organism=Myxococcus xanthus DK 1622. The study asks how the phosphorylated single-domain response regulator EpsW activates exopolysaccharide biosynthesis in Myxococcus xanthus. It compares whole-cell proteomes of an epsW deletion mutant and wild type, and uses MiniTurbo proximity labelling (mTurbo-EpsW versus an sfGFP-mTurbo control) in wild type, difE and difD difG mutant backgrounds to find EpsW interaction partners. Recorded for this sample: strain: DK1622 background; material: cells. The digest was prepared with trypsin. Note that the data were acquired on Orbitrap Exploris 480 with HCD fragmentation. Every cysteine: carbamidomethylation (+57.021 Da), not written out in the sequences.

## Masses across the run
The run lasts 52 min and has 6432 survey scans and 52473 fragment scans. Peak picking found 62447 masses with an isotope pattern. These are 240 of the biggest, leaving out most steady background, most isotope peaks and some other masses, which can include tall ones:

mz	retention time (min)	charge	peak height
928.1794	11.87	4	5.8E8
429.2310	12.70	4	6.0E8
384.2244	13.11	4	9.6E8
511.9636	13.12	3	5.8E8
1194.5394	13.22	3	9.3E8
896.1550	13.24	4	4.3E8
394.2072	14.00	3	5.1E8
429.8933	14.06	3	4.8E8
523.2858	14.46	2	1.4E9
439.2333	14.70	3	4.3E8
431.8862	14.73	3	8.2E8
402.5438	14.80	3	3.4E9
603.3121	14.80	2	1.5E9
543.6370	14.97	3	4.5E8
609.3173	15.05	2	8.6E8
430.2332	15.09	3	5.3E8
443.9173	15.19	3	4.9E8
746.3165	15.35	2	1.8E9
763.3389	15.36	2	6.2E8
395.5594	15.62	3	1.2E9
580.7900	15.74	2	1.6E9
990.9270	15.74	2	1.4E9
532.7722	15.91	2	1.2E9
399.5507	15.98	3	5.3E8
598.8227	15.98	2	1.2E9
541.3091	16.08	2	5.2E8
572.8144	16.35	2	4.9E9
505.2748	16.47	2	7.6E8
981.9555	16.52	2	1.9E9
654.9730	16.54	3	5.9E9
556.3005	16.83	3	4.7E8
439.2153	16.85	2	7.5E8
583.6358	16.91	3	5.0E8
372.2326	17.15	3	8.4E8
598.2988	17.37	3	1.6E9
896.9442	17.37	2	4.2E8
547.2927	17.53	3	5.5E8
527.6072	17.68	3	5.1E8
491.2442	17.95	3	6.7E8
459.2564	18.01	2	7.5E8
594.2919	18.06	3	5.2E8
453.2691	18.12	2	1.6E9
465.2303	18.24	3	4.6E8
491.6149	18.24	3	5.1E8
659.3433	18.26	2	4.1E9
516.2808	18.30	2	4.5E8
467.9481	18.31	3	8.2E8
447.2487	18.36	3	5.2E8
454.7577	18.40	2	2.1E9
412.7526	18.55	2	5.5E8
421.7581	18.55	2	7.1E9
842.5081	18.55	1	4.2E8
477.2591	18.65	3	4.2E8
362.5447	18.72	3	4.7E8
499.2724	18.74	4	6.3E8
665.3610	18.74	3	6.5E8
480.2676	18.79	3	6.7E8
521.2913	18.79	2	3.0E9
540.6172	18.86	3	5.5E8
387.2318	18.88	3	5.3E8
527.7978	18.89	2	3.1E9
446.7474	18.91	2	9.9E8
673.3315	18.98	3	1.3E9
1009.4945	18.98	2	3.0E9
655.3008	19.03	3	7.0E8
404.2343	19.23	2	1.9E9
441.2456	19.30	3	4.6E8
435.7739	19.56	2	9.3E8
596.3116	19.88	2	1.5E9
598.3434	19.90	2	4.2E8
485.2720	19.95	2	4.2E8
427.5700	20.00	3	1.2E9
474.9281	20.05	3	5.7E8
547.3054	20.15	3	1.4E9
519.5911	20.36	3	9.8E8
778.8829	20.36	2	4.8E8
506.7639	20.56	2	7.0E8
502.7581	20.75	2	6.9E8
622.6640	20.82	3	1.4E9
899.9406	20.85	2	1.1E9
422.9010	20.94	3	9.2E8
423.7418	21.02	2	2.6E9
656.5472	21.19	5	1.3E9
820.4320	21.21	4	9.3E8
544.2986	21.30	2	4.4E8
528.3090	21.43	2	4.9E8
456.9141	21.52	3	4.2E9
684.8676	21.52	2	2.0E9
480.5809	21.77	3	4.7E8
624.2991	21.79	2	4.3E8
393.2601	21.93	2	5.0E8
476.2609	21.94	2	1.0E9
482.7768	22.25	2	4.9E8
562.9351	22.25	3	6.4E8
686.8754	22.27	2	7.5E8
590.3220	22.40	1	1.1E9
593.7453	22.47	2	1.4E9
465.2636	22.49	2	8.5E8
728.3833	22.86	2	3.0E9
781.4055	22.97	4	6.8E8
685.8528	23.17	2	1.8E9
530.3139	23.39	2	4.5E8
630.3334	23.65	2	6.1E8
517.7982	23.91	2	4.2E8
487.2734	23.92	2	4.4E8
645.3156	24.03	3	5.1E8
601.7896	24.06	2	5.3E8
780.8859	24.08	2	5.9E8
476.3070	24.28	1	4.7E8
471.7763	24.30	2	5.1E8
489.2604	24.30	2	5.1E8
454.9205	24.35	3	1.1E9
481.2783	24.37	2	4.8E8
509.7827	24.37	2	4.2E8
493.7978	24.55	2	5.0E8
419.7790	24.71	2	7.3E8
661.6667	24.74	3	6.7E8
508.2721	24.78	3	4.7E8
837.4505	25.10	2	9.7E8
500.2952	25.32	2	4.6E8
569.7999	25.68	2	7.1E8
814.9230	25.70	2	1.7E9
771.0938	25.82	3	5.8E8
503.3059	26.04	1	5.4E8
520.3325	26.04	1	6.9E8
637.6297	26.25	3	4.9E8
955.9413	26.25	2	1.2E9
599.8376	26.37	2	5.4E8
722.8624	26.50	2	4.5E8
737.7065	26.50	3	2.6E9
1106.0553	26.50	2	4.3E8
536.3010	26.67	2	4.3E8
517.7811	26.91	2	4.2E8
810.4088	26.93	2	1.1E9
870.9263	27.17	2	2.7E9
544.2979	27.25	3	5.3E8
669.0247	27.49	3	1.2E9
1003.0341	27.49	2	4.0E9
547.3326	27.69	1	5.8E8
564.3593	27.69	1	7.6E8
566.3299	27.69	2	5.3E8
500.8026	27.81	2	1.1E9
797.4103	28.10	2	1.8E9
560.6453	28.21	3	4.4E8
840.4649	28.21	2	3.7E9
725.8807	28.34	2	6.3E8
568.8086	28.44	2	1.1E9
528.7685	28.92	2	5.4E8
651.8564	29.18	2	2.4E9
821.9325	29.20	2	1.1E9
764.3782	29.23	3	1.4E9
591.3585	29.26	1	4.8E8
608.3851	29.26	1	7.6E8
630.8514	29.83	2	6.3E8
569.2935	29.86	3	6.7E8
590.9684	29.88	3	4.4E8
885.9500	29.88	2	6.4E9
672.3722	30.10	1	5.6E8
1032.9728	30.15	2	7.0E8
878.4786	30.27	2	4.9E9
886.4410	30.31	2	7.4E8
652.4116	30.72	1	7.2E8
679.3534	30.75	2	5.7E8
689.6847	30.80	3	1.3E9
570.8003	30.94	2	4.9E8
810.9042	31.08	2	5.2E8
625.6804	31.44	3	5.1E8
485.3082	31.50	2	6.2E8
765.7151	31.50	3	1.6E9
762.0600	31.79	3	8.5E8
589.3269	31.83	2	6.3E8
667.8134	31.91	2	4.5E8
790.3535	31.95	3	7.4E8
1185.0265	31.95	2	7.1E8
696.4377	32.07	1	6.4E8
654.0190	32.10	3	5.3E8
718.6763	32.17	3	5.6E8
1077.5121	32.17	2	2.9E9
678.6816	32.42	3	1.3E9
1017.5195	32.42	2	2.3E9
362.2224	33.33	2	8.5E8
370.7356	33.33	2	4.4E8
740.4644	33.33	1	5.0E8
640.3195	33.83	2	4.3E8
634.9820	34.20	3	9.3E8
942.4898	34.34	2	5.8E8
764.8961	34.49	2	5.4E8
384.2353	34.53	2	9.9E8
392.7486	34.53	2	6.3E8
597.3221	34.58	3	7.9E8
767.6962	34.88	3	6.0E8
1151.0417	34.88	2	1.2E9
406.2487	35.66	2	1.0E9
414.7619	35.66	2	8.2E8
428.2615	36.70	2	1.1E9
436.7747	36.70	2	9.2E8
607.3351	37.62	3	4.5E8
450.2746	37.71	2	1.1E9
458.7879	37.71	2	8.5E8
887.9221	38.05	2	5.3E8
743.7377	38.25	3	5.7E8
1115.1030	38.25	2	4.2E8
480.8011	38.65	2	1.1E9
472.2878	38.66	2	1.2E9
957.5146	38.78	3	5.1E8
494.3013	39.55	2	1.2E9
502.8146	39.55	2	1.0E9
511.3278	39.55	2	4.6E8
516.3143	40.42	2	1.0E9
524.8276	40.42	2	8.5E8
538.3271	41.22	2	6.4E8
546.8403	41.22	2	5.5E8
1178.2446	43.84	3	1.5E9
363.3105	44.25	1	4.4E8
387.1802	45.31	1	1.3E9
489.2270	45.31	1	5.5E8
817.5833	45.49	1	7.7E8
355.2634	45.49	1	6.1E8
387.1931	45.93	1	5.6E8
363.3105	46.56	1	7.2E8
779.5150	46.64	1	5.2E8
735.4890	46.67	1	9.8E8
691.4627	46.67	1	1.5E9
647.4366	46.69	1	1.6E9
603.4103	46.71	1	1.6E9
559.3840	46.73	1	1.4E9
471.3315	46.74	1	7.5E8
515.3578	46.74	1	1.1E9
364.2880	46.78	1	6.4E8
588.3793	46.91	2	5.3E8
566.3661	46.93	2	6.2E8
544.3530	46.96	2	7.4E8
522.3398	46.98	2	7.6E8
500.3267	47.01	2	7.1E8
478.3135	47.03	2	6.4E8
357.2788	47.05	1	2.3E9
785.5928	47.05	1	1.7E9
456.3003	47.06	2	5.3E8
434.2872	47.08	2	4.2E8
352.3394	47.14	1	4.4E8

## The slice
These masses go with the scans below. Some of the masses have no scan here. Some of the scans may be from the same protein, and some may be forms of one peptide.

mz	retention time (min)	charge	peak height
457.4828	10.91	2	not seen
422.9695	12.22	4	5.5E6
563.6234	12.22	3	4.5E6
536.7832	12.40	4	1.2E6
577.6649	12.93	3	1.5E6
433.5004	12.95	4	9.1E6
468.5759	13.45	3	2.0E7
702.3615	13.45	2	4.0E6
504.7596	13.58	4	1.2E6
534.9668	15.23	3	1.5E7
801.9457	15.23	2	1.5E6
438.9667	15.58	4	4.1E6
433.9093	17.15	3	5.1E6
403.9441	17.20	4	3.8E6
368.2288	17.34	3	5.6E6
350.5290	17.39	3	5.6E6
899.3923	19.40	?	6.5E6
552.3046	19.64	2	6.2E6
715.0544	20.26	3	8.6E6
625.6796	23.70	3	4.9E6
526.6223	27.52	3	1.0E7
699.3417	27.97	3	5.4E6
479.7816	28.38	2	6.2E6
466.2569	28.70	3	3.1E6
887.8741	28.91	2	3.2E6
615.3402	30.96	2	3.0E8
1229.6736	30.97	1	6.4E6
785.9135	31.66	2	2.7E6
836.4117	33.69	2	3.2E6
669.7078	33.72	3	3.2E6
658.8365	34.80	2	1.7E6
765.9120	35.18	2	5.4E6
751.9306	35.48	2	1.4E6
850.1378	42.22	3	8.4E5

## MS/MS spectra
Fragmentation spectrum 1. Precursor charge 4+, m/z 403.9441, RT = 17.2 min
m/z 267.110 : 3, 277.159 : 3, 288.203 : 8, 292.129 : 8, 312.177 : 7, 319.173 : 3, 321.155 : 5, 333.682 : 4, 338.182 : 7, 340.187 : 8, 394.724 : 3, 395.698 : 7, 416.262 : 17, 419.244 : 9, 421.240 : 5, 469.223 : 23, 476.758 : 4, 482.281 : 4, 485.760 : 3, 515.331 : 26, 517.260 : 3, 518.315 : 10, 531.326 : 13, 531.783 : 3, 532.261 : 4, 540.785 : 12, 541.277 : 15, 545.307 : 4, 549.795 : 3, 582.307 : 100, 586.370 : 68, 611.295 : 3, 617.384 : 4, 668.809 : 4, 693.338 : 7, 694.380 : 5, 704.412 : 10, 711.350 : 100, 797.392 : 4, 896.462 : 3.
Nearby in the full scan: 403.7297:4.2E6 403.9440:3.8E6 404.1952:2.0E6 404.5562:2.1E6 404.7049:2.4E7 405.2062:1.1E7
Assignment: IYDGMHVDEAGLHR (confidence 0.90)
Source protein: Glycerol-3-phosphate acyltransferase (MXAN_3288, Q1D786)
Assigned peaks: 277.159 -> b2; 312.177 -> y2; 482.281 -> y4; 517.260 -> y9^2+; 611.295 -> y11^2+; 668.809 -> y12^2+; 797.392 -> y7; 896.462 -> y8

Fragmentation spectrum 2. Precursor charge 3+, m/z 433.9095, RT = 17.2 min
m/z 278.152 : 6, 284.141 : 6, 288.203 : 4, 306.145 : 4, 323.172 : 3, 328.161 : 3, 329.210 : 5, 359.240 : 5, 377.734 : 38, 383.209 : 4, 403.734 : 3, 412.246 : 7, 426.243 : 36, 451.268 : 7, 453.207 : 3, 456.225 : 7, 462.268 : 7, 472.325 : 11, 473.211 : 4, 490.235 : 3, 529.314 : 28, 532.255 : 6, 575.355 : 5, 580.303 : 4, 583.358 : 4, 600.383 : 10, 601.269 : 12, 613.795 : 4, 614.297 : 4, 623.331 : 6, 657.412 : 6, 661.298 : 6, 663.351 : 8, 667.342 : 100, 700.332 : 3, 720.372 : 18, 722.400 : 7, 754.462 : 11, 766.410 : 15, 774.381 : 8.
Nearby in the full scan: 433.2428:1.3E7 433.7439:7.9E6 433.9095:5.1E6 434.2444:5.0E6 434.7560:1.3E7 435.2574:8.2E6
Assignment: SRNDQVQLALR (confidence 0.90)
Source protein: Argininosuccinate lyase (argH, Q1D262)
Assigned peaks: 288.203 -> y2; 359.240 -> y3; 472.325 -> y4; 473.211 -> b4; 583.358 -> y5-17; 600.383 -> y5; 601.269 -> b5; 700.332 -> b6

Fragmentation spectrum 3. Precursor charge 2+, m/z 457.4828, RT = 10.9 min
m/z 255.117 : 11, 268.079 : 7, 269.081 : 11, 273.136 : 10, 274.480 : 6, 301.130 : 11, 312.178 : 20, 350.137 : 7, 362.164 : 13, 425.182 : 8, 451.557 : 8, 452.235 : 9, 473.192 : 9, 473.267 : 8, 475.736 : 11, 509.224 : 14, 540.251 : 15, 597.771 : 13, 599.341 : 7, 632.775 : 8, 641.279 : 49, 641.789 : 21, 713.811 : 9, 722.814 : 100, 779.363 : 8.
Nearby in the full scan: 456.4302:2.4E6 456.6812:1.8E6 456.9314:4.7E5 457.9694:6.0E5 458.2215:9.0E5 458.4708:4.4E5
Assignment: not identified

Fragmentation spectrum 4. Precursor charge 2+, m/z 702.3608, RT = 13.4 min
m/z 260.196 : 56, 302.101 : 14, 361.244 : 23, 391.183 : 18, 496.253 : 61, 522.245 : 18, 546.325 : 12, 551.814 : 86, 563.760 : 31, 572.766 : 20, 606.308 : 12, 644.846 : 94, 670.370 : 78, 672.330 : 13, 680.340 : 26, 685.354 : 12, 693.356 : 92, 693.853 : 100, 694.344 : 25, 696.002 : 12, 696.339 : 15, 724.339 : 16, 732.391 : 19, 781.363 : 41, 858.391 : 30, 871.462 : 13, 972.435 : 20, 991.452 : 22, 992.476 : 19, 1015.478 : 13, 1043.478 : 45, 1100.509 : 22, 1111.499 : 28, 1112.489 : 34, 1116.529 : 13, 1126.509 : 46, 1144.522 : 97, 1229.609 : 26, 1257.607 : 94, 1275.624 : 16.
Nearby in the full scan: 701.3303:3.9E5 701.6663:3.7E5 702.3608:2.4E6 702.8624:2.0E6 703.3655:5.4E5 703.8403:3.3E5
Assignment: DADTLRGENATLK (confidence 0.99)
Source protein: Uncharacterized protein (MXAN_7460, Q1CVK8)
Assigned peaks: 260.196 -> y2; 302.101 -> b3; 361.244 -> y3; 522.245 -> b10^2+; 546.325 -> y5; 551.814 -> y10^2+; 563.760 -> b11-18^2+; 572.766 -> b11^2+; 644.846 -> y12^2+; 672.330 -> b6; 693.356 -> p-18^2+; 693.853 -> p-17^2+; 732.391 -> y7; 858.391 -> b8; 871.462 -> y8-17; 972.435 -> b9; 1015.478 -> a10; 1043.478 -> b10; 1116.529 -> a11; 1126.509 -> b11-18; 1144.522 -> b11; 1229.609 -> a12; 1257.607 -> b12

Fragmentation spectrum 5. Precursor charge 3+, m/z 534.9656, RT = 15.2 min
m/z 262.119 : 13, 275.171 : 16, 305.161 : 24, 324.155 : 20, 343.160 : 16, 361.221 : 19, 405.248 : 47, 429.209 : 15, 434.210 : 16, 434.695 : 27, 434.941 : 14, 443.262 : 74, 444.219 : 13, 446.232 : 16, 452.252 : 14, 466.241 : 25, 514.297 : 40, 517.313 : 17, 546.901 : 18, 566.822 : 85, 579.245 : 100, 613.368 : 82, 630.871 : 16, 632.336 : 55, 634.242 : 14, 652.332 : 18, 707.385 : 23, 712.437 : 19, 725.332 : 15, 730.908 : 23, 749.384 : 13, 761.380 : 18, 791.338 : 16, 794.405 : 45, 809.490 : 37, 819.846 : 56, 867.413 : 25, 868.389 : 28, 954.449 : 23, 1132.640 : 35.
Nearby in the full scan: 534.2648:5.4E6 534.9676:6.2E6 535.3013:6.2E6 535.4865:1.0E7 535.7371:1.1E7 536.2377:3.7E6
Assignment: AAAEKPPEPVVAPAAGK (confidence 0.99)
Source protein: Uncharacterized protein (MXAN_7460, Q1CVK8)
Assigned peaks: 275.171 -> y3; 324.155 -> int(PPE); 343.160 -> b4; 405.248 -> y9^2+; 443.262 -> y5; 446.232 -> b9^2+; 452.252 -> int(EKPP); 514.297 -> y6; 566.822 -> y12^2+; 613.368 -> y7; 630.871 -> y13^2+; 712.437 -> y8; 730.908 -> y15^2+; 794.405 -> b8; 809.490 -> y9; 1132.640 -> y12

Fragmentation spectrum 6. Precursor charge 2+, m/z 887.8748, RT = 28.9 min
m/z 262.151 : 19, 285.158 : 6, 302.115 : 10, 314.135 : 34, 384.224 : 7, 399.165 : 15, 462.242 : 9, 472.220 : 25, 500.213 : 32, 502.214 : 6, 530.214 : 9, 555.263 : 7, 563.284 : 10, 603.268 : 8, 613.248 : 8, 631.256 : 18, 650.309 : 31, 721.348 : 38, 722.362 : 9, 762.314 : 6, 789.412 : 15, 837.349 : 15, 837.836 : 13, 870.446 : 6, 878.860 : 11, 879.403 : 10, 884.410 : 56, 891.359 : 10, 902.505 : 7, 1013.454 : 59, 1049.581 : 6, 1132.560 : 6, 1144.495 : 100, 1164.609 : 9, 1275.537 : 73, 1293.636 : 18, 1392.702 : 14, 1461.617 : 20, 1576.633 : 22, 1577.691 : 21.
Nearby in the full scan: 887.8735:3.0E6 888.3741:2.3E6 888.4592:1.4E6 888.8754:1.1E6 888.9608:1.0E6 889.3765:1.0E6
Assignment: TPDWMMEYASTAESR (confidence 0.99)
Source protein: N5-carboxyaminoimidazole ribonucleotide mutase (purE, Q1D9B9)
Assigned peaks: 262.151 -> y2; 302.115 -> int(DW); 314.135 -> b3; 399.165 -> int(PDW); 472.220 -> a4; 500.213 -> b4; 563.284 -> y5; 613.248 -> b5-18; 631.256 -> b5; 650.309 -> y6; 721.348 -> y7; 837.349 -> y14^2+; 884.410 -> y8; 1013.454 -> y9; 1144.495 -> y10; 1275.537 -> y11; 1461.617 -> y12; 1576.633 -> y13

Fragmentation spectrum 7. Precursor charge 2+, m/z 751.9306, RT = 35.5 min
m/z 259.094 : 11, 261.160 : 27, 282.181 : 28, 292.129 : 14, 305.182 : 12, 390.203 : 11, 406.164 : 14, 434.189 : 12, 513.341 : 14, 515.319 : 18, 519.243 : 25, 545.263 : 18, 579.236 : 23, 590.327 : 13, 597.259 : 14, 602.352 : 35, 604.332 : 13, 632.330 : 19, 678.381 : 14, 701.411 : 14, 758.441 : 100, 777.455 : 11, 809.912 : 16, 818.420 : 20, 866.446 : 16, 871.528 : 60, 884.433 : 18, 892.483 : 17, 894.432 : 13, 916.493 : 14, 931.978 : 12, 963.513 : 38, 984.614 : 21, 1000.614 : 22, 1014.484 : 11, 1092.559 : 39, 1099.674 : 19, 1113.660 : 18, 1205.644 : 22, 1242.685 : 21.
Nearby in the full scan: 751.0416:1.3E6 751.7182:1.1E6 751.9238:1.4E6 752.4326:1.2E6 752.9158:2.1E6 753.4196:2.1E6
Assignment: LFEELLGVSPISAK (confidence 0.99)
Source protein: Non-ribosomal peptide synthetase (MXAN_3618, Q1D6B8)
Assigned peaks: 259.094 -> int(EE); 261.160 -> b2; 305.182 -> y3; 390.203 -> b3; 406.164 -> int(FEE); 515.319 -> y5; 519.243 -> b4; 602.352 -> y6; 604.332 -> a5; 632.330 -> b5; 701.411 -> y7; 758.441 -> y8; 871.528 -> y9; 984.614 -> y10; 1113.660 -> y11; 1242.685 -> y12
Probable second peptide in the scan: VSLLEADVAFDVVK, 2+, precursor 752.92. Ions: 678.381 -> y6; 777.455 -> y7; 892.483 -> y8; 963.513 -> y9; 1092.559 -> y10; 1205.644 -> y11

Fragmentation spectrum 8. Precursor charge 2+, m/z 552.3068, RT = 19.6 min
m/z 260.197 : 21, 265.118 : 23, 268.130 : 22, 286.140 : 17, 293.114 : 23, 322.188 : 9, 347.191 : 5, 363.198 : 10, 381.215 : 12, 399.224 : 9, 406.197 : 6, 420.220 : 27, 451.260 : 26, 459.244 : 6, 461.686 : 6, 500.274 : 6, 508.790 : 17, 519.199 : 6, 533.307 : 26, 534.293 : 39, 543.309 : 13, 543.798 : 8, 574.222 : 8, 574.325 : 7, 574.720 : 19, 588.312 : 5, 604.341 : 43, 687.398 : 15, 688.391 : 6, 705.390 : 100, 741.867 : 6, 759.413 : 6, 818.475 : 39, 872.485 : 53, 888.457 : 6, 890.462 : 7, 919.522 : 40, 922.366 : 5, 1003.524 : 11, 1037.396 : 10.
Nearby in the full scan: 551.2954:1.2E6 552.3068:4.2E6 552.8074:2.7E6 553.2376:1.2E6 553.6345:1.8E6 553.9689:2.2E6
Assignment: SPTLTALGSTR (confidence 0.99)
Source protein: Argininosuccinate lyase (argH, Q1D262)
Assigned peaks: 268.130 -> b3-18; 286.140 -> b3; 363.198 -> y3; 381.215 -> b4-18; 399.224 -> b4; 420.220 -> y4; 451.260 -> y9-18^2+; 500.274 -> b5; 508.790 -> y10^2+; 533.307 -> y5; 543.798 -> p-17^2+; 604.341 -> y6; 705.390 -> y7; 818.475 -> y8; 919.522 -> y9

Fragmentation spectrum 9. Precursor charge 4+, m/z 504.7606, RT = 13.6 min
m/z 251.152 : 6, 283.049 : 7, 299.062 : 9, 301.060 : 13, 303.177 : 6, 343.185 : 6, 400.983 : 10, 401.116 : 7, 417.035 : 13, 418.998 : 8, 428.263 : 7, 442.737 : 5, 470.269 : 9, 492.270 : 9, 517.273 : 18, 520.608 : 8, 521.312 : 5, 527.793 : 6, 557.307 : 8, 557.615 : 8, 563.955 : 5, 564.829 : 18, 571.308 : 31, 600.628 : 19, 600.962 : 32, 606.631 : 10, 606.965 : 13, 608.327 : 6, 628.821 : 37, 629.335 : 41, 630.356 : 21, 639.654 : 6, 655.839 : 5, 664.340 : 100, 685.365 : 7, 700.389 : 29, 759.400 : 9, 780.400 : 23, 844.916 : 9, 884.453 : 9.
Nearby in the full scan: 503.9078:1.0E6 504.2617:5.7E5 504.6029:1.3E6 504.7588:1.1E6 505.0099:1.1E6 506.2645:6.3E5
Assignment: VVEECAAESGRKPESVLR (confidence 0.90)
Source protein: Glycerol-3-phosphate acyltransferase (MXAN_3288, Q1D786)
Assigned peaks: 520.608 -> y14^3+; 521.312 -> y9^2+; 564.829 -> y10^2+; 606.631 -> y16^3+; 606.965 -> y16^3+ isotope; 639.654 -> y17^3+; 700.389 -> y6; 780.400 -> y14^2+; 844.916 -> y15^2+

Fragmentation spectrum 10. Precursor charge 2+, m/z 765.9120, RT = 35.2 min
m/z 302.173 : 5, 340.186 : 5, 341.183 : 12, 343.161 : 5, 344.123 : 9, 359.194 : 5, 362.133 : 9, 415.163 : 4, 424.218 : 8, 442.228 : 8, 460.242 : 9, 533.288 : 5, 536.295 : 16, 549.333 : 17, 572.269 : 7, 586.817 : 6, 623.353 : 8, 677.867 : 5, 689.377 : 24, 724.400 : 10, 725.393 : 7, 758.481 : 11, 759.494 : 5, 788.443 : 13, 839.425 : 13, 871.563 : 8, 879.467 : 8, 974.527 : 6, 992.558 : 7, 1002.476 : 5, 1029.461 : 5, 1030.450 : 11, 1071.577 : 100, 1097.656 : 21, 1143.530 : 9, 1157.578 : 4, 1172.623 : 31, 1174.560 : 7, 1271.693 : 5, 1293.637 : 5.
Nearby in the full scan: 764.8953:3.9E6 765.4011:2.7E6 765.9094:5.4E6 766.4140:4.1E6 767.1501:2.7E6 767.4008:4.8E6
Assignment: ASTVTPWVGVIMGGR (confidence 0.99)
Source protein: N5-carboxyaminoimidazole ribonucleotide mutase (purE, Q1D9B9)
Assigned peaks: 302.173 -> int(TVT); 341.183 -> b4-18; 359.194 -> b4; 442.228 -> b5-18; 460.242 -> b5; 533.288 -> y5; 536.295 -> y10^2+; 586.817 -> y11^2+; 677.867 -> y13-18^2+; 689.377 -> y7; 788.443 -> y8; 974.527 -> y9; 1071.577 -> y10; 1172.623 -> y11; 1271.693 -> y12
Probable second peptide in the scan: AILAHPEFIEGDYDTSFLTR, 3+, precursor 765.71. Ions: 623.353 -> y5; 724.400 -> y6; 839.425 -> y7; 992.558 -> b9

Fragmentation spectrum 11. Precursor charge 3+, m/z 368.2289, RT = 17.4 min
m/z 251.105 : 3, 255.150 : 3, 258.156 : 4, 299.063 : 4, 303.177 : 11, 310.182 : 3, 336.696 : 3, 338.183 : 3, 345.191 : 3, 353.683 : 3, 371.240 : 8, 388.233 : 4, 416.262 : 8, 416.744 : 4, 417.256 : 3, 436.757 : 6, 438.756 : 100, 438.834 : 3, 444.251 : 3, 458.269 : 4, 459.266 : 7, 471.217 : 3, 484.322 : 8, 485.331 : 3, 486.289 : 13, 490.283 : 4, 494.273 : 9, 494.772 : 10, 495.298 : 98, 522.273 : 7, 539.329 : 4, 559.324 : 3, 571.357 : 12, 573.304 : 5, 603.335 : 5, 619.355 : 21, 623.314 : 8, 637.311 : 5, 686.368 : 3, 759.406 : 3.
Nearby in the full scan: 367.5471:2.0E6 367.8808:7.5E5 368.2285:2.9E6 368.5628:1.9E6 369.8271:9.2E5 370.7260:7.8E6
Assignment: LLTRPAIYR (confidence 0.99)
Source protein: a variant or close relative of Non-ribosomal peptide synthetase (MXAN_3618, Q1D6B8)
Assigned peaks: 258.156 -> int(TR); 310.182 -> y5^2+; 338.183 -> y2; 371.240 -> int(LTR); 388.233 -> y6^2+; 438.756 -> y7^2+; 484.322 -> b4; 486.289 -> y8-18^2+; 495.298 -> y8^2+; 619.355 -> y5

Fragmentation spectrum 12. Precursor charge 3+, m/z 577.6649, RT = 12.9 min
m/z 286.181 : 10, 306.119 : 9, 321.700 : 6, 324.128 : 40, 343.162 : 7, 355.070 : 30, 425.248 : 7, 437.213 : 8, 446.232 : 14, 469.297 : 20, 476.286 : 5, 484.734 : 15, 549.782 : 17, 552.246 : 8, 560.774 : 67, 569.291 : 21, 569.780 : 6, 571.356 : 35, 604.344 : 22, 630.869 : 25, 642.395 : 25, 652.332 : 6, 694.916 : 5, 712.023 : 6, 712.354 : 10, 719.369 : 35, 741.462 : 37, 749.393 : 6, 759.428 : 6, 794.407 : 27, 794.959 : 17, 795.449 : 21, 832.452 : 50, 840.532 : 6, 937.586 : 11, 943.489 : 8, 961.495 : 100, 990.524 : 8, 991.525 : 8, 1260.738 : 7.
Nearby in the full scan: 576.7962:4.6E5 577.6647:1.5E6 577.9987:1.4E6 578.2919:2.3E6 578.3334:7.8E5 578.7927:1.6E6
Against scan 5, this peptide measures about 128.10 Da heavier. Recurring here: that scan's b4, b8 and b9^2+. Shifted by that mass: scan 5's y5 to 571.356 (y6 here), y6 to 642.395 (y7 here), y7 to 741.462 (y8 here), y8 to 840.532 (y9 here), y9 to 937.586 (y10 here).
Assignment: AAAEKPPEPVVAPAAGKK (confidence 0.99)
Source protein: Uncharacterized protein (MXAN_7460, Q1CVK8)
Assigned peaks: 286.181 -> y6^2+; 321.700 -> y7^2+; 343.162 -> b4; 425.248 -> int(PAAGK); 446.232 -> b9^2+; 469.297 -> y10^2+; 571.356 -> y6; 630.869 -> y13^2+; 642.395 -> y7; 694.916 -> y14^2+; 741.462 -> y8; 759.428 -> y15^2+; 794.407 -> b8; 794.959 -> y16^2+; 840.532 -> y9; 937.586 -> y10; 990.524 -> b10; 991.525 -> b10 isotope; 1260.738 -> y13
Probable second peptide in the scan: GHEIDQLTSR, 2+, precursor 578.29. Ions: 324.128 -> b3; 437.213 -> b4; 476.286 -> y4; 552.246 -> b5; 604.344 -> y5; 719.369 -> y6; 832.452 -> y7; 961.495 -> y8

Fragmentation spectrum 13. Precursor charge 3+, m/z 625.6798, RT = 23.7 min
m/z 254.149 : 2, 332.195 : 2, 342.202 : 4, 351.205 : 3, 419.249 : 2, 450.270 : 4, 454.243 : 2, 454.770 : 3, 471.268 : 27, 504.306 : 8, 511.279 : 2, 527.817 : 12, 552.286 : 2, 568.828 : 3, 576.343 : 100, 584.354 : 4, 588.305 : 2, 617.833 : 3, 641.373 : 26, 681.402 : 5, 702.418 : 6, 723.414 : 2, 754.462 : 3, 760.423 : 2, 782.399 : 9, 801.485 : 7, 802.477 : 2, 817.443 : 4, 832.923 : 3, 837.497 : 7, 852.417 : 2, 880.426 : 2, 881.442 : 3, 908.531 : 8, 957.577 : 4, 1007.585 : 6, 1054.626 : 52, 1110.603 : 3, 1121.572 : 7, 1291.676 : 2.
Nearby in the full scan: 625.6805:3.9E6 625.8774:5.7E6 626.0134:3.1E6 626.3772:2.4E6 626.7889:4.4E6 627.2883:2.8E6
Assignment: GALTATHLGGAGNLGLPQAR (confidence 0.90)
Source protein: Argininosuccinate lyase (argH, Q1D262)
Assigned peaks: 454.243 -> y4-17; 471.268 -> y4; 552.286 -> b13-18^2+; 584.354 -> y5; 617.833 -> b14^2+; 641.373 -> y6; 754.462 -> y7; 817.443 -> y17^2+; 1110.603 -> y12; 1121.572 -> b13; 1291.676 -> b15
Probable second peptide in the scan: VPPGVVGTVINAK, 2+, precursor 625.88. Ions: 332.195 -> y3; 351.205 -> b4; 450.270 -> b5; 702.418 -> y7; 801.485 -> y8; 957.577 -> y10; 1054.626 -> y11

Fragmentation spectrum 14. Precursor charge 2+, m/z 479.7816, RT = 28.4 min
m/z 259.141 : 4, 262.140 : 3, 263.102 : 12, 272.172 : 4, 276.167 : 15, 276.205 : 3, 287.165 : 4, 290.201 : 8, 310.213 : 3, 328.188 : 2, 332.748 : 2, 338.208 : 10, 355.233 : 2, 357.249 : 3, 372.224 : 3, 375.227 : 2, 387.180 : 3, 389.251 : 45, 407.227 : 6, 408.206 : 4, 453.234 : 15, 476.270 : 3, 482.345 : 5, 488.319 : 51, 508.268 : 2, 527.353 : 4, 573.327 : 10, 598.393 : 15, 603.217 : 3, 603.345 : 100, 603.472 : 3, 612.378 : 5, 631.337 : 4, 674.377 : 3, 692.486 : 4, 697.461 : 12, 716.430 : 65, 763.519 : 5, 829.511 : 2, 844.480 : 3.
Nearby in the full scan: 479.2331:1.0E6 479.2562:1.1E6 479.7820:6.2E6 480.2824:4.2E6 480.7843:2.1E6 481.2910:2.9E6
Assignment: ELLDVLTR (confidence 0.99)
Source protein: Argininosuccinate lyase (argH, Q1D262)
Assigned peaks: 259.141 -> y2-17; 276.167 -> y2; 328.188 -> int(LDV); 338.208 -> b3-18; 372.224 -> y3-17; 389.251 -> y3; 453.234 -> b4-18; 488.319 -> y4; 603.345 -> y5; 716.430 -> y6; 829.511 -> y7

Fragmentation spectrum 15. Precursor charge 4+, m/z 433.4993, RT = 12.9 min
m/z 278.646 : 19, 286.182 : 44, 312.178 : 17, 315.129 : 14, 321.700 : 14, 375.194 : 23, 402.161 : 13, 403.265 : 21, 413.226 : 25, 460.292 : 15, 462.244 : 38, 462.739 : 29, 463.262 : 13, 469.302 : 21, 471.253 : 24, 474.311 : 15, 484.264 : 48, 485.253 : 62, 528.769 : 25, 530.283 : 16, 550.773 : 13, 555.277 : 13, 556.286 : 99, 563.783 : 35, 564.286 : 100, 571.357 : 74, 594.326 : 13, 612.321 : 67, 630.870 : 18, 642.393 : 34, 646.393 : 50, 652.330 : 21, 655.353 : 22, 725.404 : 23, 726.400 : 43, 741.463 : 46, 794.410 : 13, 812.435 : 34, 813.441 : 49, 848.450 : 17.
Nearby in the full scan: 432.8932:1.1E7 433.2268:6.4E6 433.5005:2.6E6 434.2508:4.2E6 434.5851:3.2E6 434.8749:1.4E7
The same neutral mass as scan 12, in a different charge state and at about the same time. The peaks in common include that scan's b8, y6, y6^2+, y7, y7^2+, y8, y10^2+ and y13^2+.
Assignment: AAAEKPPEPVVAPAAGKK (confidence 0.90)
Source protein: Uncharacterized protein (MXAN_7460, Q1CVK8)
Assigned peaks: 286.182 -> y6^2+; 321.700 -> y7^2+; 403.265 -> y4; 469.302 -> y10^2+; 471.253 -> b5; 474.311 -> y5; 571.357 -> y6; 630.870 -> y13^2+; 642.393 -> y7; 741.463 -> y8; 794.410 -> b8
Probable second peptide in the scan: GLADQSIQATHR, 3+, precursor 432.89. Ions: 312.178 -> y2; 413.226 -> y3; 484.264 -> y4; 612.321 -> y5; 725.404 -> y6; 812.435 -> y7

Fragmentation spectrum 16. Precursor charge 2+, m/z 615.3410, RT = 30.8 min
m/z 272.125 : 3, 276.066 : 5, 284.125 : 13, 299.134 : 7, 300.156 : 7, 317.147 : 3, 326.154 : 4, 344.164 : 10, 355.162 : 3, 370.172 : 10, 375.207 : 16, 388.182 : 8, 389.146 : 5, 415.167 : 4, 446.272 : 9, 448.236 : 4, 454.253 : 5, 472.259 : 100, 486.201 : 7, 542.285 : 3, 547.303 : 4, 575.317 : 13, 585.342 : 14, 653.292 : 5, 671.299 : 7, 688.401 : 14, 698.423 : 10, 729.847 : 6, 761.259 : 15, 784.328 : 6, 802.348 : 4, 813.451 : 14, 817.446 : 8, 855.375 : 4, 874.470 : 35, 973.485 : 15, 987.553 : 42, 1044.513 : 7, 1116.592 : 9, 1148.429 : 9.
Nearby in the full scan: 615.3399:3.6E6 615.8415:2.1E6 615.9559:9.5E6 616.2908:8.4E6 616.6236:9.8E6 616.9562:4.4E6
Assignment: IELGEIESALR (confidence 0.99)
Source protein: Non-ribosomal peptide synthetase (MXAN_3618, Q1D6B8)
Assigned peaks: 300.156 -> int(ELG); 446.272 -> y4; 542.285 -> b5; 575.317 -> y5; 688.401 -> y6; 817.446 -> y7; 874.470 -> y8; 987.553 -> y9; 1116.592 -> y10
Probable second peptide in the scan: ASGTAPADMACDLLPPMK, 3+, precursor 615.96. Ions: 317.147 -> b4; 375.207 -> y3; 388.182 -> b5; 472.259 -> y4; 585.342 -> y5; 671.299 -> b8; 802.348 -> b9; 973.485 -> y8

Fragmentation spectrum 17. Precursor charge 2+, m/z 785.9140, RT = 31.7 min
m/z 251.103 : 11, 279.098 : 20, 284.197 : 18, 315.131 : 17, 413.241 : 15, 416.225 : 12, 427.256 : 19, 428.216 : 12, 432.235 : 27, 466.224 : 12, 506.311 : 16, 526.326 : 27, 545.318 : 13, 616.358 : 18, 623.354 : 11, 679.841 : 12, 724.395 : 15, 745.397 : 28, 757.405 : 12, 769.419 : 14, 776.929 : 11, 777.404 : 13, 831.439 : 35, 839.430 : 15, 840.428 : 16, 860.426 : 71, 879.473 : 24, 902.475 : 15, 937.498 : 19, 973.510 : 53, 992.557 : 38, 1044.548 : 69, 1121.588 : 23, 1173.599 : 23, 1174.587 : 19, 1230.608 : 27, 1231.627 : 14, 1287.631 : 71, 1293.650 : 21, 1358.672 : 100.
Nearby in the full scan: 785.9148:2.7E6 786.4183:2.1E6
Assignment: VLAGGEALDEALWAR (confidence 0.99)
Source protein: Non-ribosomal peptide synthetase (MXAN_3618, Q1D6B8)
Assigned peaks: 284.197 -> b3; 315.131 -> int(AGGE); 432.235 -> y3; 545.318 -> y4; 616.358 -> y5; 679.841 -> y13^2+; 745.397 -> y6; 777.404 -> p-17^2+; 860.426 -> y7; 973.510 -> y8; 1044.548 -> y9; 1121.588 -> b12-18; 1173.599 -> y10; 1230.608 -> y11; 1287.631 -> y12; 1358.672 -> y13

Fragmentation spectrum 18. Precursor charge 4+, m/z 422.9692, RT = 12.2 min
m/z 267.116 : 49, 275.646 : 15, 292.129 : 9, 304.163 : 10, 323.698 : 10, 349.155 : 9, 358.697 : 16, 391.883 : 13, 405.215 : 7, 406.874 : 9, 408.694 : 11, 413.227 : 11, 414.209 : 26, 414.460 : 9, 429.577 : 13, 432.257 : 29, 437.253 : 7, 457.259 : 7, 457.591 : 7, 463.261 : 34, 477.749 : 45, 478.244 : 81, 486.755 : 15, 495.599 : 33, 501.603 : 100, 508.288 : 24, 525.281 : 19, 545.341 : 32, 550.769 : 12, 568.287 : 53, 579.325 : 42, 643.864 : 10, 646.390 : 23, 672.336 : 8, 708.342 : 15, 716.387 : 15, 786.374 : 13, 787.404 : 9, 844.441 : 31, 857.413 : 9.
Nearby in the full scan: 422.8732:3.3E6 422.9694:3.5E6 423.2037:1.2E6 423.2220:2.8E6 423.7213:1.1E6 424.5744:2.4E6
Against scan 4, this peptide measures about 285.14 Da heavier. Shared peaks include scan 4's b6. Moved by the same mass: scan 4's y2 to 545.341 (y4 here), y3 to 646.390 (y5 here).
Assignment: DADTLRGENATLKER (confidence 0.99)
Source protein: Uncharacterized protein (MXAN_7460, Q1CVK8)
Assigned peaks: 304.163 -> y2; 323.698 -> y5^2+; 391.883 -> y10^3+; 429.577 -> y11^3+; 432.257 -> y3; 463.261 -> y12^3+; 501.603 -> y13^3+; 525.281 -> y14^3+; 545.341 -> y4; 643.864 -> y11^2+; 646.390 -> y5; 672.336 -> b6
Probable second peptide in the scan: MYQGAHAAYVR, 3+, precursor 422.87. Ions: 437.253 -> y3; 508.288 -> y4; 579.325 -> y5; 716.387 -> y6; 844.441 -> y8

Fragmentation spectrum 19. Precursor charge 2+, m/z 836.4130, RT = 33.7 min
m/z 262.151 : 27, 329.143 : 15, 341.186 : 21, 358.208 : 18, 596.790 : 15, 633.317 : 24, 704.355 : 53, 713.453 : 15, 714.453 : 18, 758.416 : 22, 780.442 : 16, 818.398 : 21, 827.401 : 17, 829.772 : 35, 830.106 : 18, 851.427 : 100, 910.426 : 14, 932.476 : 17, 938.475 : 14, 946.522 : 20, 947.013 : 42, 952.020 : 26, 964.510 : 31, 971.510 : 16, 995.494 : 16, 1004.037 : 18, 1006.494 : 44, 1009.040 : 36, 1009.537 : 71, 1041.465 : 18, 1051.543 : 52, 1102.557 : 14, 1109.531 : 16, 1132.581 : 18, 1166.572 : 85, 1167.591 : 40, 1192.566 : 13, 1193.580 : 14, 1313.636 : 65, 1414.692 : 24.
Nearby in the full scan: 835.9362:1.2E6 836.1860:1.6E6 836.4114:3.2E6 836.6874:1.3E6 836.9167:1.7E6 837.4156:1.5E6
Assignment: VGTTFDSIFAETVER (confidence 0.99)
Source protein: Glycerol-3-phosphate acyltransferase (MXAN_3288, Q1D786)
Assigned peaks: 341.186 -> b4-18; 633.317 -> y5; 704.355 -> y6; 827.401 -> p-18^2+; 851.427 -> y7; 964.510 -> y8; 1051.543 -> y9; 1166.572 -> y10; 1313.636 -> y11; 1414.692 -> y12

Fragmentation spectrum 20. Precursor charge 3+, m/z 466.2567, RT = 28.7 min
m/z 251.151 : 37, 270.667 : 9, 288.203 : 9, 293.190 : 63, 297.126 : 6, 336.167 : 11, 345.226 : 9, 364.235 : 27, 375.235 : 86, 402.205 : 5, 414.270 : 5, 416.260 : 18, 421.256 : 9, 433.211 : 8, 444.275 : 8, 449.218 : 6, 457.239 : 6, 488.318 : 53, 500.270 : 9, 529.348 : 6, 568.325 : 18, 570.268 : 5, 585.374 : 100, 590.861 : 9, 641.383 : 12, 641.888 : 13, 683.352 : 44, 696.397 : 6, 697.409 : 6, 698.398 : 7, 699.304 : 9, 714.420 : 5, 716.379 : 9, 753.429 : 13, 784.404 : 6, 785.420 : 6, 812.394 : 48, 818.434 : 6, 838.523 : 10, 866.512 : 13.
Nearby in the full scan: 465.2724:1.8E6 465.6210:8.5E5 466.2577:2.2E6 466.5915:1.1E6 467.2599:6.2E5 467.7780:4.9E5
Assignment: IHLGFDEPISLR (confidence 0.99)
Source protein: Glycerol-3-phosphate acyltransferase (MXAN_3288, Q1D786)
Assigned peaks: 251.151 -> b2; 288.203 -> y2; 293.190 -> y5^2+; 364.235 -> b3; 375.235 -> y3; 421.256 -> b4; 433.211 -> int(LGFD); 488.318 -> y4; 568.325 -> b5; 585.374 -> y5; 683.352 -> b6; 714.420 -> y6; 784.404 -> a7; 812.394 -> b7

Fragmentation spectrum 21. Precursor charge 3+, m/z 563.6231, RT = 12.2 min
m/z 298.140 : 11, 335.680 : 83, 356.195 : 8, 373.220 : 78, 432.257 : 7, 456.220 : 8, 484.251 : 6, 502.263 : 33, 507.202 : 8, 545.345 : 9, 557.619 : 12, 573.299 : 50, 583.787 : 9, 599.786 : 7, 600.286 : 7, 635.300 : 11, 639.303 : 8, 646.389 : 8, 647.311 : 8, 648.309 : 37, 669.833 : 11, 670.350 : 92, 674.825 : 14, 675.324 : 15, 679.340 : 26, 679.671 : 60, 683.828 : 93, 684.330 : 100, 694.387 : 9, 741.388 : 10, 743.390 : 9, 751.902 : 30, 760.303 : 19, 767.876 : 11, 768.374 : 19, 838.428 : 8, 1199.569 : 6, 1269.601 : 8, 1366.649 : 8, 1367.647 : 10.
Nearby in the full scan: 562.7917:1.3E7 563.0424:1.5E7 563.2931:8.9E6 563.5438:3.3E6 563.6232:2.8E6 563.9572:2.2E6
Same neutral mass as scan 18, at another charge and at about the same time. Recurring here: scan 18's y3, y4 and y5.
Assignment: DADTLRGENATLKER (confidence 0.90)
Source protein: Uncharacterized protein (MXAN_7460, Q1CVK8)
Assigned peaks: 432.257 -> y3; 545.345 -> y4; 557.619 -> p-18^3+; 646.389 -> y5; 694.387 -> y12^2+; 743.390 -> y13-17^2+; 751.902 -> y13^2+
Probable second peptide in the scan: LVPPEKEEKPSGSEAPAEPTR, 4+, precursor 562.79. Ions: 373.220 -> y3; 502.263 -> y4; 573.299 -> y5; 670.350 -> y6; 741.388 -> y7

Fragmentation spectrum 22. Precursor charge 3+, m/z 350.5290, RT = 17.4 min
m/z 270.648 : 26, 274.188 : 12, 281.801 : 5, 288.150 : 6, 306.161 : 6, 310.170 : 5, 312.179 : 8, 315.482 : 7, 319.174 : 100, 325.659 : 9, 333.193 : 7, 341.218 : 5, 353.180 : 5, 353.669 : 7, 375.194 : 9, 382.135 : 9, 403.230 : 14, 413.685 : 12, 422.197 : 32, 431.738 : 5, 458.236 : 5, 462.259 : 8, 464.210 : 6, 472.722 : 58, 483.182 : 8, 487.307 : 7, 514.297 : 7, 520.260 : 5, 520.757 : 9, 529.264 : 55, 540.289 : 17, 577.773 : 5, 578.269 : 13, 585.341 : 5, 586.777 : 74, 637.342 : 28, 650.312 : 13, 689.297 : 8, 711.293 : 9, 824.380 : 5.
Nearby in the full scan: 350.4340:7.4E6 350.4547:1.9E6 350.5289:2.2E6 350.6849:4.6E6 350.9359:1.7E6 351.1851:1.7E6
Assignment: ELGIPHEVR (confidence 0.98)
Source protein: N5-carboxyaminoimidazole ribonucleotide mutase (purE, Q1D9B9)
Assigned peaks: 270.648 -> y4^2+; 274.188 -> y2; 310.170 -> y5-18^2+; 319.174 -> y5^2+; 403.230 -> y3; 540.289 -> y4; 637.342 -> y5

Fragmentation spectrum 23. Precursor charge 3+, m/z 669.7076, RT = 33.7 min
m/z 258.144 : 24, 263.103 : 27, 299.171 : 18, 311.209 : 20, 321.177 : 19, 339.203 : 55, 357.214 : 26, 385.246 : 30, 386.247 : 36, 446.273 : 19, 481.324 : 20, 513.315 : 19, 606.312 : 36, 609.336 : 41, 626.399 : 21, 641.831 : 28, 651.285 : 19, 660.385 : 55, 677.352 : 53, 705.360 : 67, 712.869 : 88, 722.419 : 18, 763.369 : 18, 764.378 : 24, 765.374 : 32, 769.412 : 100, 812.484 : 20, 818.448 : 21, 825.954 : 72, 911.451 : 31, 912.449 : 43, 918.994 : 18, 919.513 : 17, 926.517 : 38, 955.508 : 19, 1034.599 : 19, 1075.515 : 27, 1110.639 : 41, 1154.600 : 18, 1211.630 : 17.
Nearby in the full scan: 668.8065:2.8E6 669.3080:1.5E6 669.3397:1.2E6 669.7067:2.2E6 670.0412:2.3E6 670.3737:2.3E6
Assignment: GLSVIIAAAGGAAHLPGMVSSK (confidence 0.99)
Source protein: N5-carboxyaminoimidazole ribonucleotide mutase (purE, Q1D9B9)
Assigned peaks: 258.144 -> b3; 321.177 -> y3; 339.203 -> b4-18; 357.214 -> b4; 606.312 -> y13^2+; 641.831 -> y14^2+; 677.352 -> y15^2+; 705.360 -> y7; 712.869 -> y16^2+; 769.412 -> y17^2+; 818.448 -> y8; 825.954 -> y18^2+; 955.508 -> y9; 1034.599 -> b13-18; 1154.600 -> y12; 1211.630 -> y13

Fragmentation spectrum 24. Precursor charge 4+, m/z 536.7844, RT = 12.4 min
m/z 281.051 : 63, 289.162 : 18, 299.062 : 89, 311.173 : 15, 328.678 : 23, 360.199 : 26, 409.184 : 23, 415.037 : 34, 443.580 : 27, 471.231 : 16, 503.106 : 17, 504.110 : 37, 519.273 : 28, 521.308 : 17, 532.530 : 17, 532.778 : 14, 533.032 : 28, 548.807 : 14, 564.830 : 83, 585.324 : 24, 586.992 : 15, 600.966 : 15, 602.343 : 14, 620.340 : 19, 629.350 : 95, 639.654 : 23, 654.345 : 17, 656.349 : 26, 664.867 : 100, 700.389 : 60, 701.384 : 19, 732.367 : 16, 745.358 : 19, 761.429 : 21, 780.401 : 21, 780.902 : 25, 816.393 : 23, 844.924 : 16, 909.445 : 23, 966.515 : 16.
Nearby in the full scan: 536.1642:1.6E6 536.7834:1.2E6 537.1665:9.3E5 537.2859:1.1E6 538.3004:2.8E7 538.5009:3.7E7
Relative to scan 9, the neutral mass is about 128.10 Da heavier. The peaks in common include that scan's y6, y9^2+, y10^2+, y14^2+, y15^2+ and y17^3+.
Assignment: KVVEECAAESGRKPESVLR (confidence 0.99)
Source protein: Glycerol-3-phosphate acyltransferase (MXAN_3288, Q1D786)
Assigned peaks: 443.580 -> y12^3+; 521.308 -> y9^2+; 532.530 -> p-17^4+; 532.778 -> p-17^4+ isotope; 533.032 -> p-17^4+ 2nd isotope; 564.830 -> y10^2+; 585.324 -> b5; 620.340 -> y11-18^2+; 629.350 -> y11^2+; 639.654 -> y17^3+; 656.349 -> y12-17^2+; 664.867 -> y12^2+; 700.389 -> y6; 745.358 -> b6; 780.401 -> y14^2+; 780.902 -> y14^2+ isotope; 816.393 -> b7; 844.924 -> y15^2+; 909.445 -> y16^2+

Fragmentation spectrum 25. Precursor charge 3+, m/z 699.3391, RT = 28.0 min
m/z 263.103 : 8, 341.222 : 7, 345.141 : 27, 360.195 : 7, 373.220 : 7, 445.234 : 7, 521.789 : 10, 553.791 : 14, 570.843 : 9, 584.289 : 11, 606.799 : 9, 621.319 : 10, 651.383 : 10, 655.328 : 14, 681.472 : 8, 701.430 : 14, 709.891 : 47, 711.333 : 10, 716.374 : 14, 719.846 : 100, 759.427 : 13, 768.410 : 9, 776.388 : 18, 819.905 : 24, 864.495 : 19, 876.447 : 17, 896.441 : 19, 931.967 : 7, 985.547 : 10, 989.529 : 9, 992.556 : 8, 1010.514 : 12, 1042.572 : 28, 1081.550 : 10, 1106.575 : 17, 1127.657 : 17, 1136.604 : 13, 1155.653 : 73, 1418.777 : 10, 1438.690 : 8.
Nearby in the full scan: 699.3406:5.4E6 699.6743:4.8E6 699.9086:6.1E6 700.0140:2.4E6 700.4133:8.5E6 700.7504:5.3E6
Assignment: SEQLSLPEMANQLASHGQR (confidence 0.90)
Source protein: PTS system, mannose/fructose/sorbose family, IIA component (MXAN_6535, Q1CY66)
Assigned peaks: 345.141 -> b3; 360.195 -> y3; 584.289 -> y5; 606.799 -> y11^2+; 655.328 -> y6; 711.333 -> y13-17^2+; 719.846 -> y13^2+; 768.410 -> y7; 776.388 -> y14^2+; 819.905 -> y15^2+; 876.447 -> y16^2+; 931.967 -> y17-17^2+; 1010.514 -> y9; 1081.550 -> y10; 1438.690 -> y13

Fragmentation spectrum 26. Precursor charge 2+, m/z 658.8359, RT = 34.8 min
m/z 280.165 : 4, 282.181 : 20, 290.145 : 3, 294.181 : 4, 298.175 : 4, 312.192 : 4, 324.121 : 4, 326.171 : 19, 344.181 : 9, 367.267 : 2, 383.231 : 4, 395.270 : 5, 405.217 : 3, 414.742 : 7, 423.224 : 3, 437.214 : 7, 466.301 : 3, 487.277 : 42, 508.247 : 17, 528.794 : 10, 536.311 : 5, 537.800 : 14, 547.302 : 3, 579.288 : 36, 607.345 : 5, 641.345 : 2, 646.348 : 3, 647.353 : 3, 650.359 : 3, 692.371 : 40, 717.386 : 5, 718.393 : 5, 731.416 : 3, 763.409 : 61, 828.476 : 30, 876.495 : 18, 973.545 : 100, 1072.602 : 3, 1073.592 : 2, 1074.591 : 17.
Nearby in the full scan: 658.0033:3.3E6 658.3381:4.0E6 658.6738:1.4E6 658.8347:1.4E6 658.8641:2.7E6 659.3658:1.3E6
Assignment: EDPFPALVAMAR (confidence 0.90)
Source protein: Glycerol-3-phosphate acyltransferase (MXAN_3288, Q1D786)
Assigned peaks: 324.121 -> b3-18; 414.742 -> y8^2+; 547.302 -> y5; 731.416 -> y7; 828.476 -> y8; 1072.602 -> y10
Probable second peptide in the scan: ELTPLALAAFDR, 2+, precursor 658.86. Ions: 290.145 -> y2; 344.181 -> b3; 437.214 -> y3; 579.288 -> y5; 692.371 -> y6; 763.409 -> y7; 876.495 -> y8; 973.545 -> y9; 1074.591 -> y10

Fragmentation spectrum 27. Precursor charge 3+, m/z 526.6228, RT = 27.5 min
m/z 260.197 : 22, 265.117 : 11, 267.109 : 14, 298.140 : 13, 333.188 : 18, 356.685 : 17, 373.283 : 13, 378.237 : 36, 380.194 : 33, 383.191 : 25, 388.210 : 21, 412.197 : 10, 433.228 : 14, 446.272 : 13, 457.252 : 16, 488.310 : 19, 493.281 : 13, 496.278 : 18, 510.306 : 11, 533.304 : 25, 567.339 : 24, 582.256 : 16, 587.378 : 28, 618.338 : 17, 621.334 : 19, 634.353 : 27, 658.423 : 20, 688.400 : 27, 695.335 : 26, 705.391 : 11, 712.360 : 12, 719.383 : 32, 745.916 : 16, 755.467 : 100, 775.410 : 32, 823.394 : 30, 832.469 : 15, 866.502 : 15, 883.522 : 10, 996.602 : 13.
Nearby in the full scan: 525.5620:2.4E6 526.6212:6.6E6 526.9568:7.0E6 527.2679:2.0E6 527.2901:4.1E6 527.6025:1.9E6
Assignment: SDLEHLQPAVDILK (confidence 0.99)
Source protein: N5-carboxyaminoimidazole ribonucleotide mutase (purE, Q1D9B9)
Assigned peaks: 260.197 -> y2; 267.109 -> int(EH); 298.140 -> b3-18; 373.283 -> y3; 378.237 -> y7^2+; 380.194 -> int(LEH); 383.191 -> int(PAVD); 412.197 -> b7^2+; 488.310 -> y4; 493.281 -> int(LEHL); 496.278 -> int(PAVDI); 567.339 -> y10^2+; 582.256 -> b5; 587.378 -> y5; 658.423 -> y6; 688.400 -> y12^2+; 695.335 -> b6; 745.916 -> y13^2+; 755.467 -> y7; 823.394 -> b7; 866.502 -> y8-17; 883.522 -> y8; 996.602 -> y9

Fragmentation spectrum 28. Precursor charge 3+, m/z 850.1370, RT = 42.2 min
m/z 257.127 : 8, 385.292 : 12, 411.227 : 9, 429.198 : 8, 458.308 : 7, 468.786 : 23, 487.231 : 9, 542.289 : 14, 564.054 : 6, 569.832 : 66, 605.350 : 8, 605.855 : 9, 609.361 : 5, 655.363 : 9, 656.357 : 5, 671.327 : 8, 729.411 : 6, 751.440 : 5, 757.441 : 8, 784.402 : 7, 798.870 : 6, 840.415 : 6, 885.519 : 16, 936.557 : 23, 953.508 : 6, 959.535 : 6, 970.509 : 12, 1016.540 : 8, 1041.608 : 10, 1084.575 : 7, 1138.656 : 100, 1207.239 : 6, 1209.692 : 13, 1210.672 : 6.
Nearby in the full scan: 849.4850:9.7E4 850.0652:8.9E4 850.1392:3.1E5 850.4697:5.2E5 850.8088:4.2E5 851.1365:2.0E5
Assignment: IELGEIESVLQQAPGVQEAVVLAR (confidence 0.90)
Source protein: Non-ribosomal peptide synthetase (MXAN_3618, Q1D6B8)
Assigned peaks: 429.198 -> int(ELGE); 458.308 -> y4; 569.832 -> y11^2+; 605.350 -> y12^2+; 605.855 -> y12^2+ isotope; 655.363 -> b6; 784.402 -> b7; 885.519 -> y8; 970.509 -> b9; 1041.608 -> y10; 1138.656 -> y11; 1209.692 -> y12

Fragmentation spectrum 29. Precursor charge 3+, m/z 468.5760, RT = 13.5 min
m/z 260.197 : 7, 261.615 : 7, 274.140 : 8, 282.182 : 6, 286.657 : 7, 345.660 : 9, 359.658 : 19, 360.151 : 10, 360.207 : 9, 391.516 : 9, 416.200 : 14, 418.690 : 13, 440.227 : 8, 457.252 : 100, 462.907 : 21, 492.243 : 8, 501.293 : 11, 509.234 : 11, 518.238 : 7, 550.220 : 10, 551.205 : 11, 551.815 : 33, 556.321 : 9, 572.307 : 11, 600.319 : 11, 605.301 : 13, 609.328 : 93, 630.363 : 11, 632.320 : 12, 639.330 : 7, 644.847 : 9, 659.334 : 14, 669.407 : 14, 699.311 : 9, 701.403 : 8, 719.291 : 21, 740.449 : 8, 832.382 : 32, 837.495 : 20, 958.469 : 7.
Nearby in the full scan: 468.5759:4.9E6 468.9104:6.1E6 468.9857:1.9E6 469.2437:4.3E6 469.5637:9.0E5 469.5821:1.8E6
Same neutral mass as scan 4, in a different charge state and at about the same time. The peaks in common include scan 4's y2, y10^2+ and y12^2+.
Assignment: DADTLRGENATLK (confidence 0.90)
Source protein: Uncharacterized protein (MXAN_7460, Q1CVK8)
Assigned peaks: 260.197 -> y2; 501.293 -> y9^2+; 551.815 -> y10^2+; 600.319 -> y11-18^2+; 609.328 -> y11^2+; 644.847 -> y12^2+

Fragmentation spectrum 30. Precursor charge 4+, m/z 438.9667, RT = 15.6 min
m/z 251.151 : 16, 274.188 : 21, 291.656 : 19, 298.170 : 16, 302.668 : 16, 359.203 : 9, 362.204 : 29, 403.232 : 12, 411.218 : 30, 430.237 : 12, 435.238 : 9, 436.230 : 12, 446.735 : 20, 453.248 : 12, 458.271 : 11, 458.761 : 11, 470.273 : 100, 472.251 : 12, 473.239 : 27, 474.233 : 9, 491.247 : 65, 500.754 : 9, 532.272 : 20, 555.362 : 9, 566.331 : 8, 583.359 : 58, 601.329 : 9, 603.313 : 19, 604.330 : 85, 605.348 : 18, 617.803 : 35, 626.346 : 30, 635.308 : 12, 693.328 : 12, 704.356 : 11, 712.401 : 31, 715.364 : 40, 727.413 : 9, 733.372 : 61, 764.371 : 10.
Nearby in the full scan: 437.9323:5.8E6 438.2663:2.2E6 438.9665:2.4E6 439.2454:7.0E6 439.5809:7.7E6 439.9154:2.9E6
Assignment: AGGAYVPIDHHYPAER (confidence 0.90)
Source protein: Non-ribosomal peptide synthetase (MXAN_3618, Q1D6B8)
Assigned peaks: 472.251 -> y4; 491.247 -> b10^2+; 617.803 -> y10^2+; 635.308 -> y5
Probable second peptide in the scan: FDHPITAEEVR, 3+, precursor 438.55. Ions: 274.188 -> y2; 403.232 -> y3; 532.272 -> y4; 603.313 -> y5; 704.356 -> y6

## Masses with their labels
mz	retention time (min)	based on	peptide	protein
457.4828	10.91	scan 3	unlabelled	-
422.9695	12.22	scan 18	DADTLRGENATLKER	Uncharacterized protein (Q1CVK8)
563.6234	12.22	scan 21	DADTLRGENATLKER	Uncharacterized protein (Q1CVK8)
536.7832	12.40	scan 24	KVVEECAAESGRKPESVLR	Glycerol-3-phosphate acyltransferase (Q1D786)
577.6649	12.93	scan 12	AAAEKPPEPVVAPAAGKK	Uncharacterized protein (Q1CVK8)
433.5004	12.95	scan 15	AAAEKPPEPVVAPAAGKK	Uncharacterized protein (Q1CVK8)
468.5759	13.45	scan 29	DADTLRGENATLK	Uncharacterized protein (Q1CVK8)
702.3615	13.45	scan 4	DADTLRGENATLK	Uncharacterized protein (Q1CVK8)
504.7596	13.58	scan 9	VVEECAAESGRKPESVLR	Glycerol-3-phosphate acyltransferase (Q1D786)
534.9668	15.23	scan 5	AAAEKPPEPVVAPAAGK	Uncharacterized protein (Q1CVK8)
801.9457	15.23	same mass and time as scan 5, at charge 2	AAAEKPPEPVVAPAAGK	Uncharacterized protein (Q1CVK8)
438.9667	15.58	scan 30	AGGAYVPIDHHYPAER	Non-ribosomal peptide synthetase (Q1D6B8)
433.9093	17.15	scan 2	SRNDQVQLALR	argH
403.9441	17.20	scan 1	IYDGMHVDEAGLHR	Glycerol-3-phosphate acyltransferase (Q1D786)
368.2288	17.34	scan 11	LLTRPAIYR	a variant or close relative of Non-ribosomal peptide synthetase (Q1D6B8)
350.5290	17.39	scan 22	ELGIPHEVR	purE
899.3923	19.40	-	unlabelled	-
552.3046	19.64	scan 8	SPTLTALGSTR	argH
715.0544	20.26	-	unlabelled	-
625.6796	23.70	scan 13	GALTATHLGGAGNLGLPQAR	argH
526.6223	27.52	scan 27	SDLEHLQPAVDILK	purE
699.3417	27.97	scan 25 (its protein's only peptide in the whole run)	SEQLSLPEMANQLASHGQR	PTS system, mannose/fructose/sorbose family, IIA component (Q1CY66) (rests on one peptide)
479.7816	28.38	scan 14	ELLDVLTR	argH
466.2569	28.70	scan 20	IHLGFDEPISLR	Glycerol-3-phosphate acyltransferase (Q1D786)
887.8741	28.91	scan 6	TPDWMMEYASTAESR	purE
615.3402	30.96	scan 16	IELGEIESALR	Non-ribosomal peptide synthetase (Q1D6B8)
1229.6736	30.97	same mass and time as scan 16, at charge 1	IELGEIESALR	Non-ribosomal peptide synthetase (Q1D6B8)
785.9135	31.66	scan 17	VLAGGEALDEALWAR	Non-ribosomal peptide synthetase (Q1D6B8)
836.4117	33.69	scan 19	VGTTFDSIFAETVER	Glycerol-3-phosphate acyltransferase (Q1D786)
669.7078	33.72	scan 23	GLSVIIAAAGGAAHLPGMVSSK	purE
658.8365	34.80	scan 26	EDPFPALVAMAR	Glycerol-3-phosphate acyltransferase (Q1D786)
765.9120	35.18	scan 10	ASTVTPWVGVIMGGR	purE
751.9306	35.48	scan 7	LFEELLGVSPISAK	Non-ribosomal peptide synthetase (Q1D6B8)
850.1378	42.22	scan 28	IELGEIESVLQQAPGVQEAVVLAR	Non-ribosomal peptide synthetase (Q1D6B8)

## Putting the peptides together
- Scans 1, 9, 19, 20, 24 and 26: 6 peptides of Glycerol-3-phosphate acyltransferase (MXAN_3288, Q1D786). These scans cover residues 137-148, 268-286, 318-331, 507-518 and 702-716 of its 851 residues.
- Scans 2, 8, 13 and 14: 4 peptides of Argininosuccinate lyase (argH, Q1D262). These scans cover residues 109-119, 328-346 and 403-422 of its 449 residues.
- Scans 4, 5, 12, 15, 18, 21 and 29: 4 peptides of Uncharacterized protein (MXAN_7460, Q1CVK8). These scans cover residues 48-62 and 82-99 of its 102 residues.
- Scans 6, 10, 22, 23 and 27: 5 peptides of N5-carboxyaminoimidazole ribonucleotide mutase (purE, Q1D9B9). These scans cover residues 2-39 and 46-82 of its 165 residues.
- Scans 7, 11, 16, 17, 28 and 30: 6 peptides of Non-ribosomal peptide synthetase (MXAN_3618, Q1D6B8) or of its close relatives.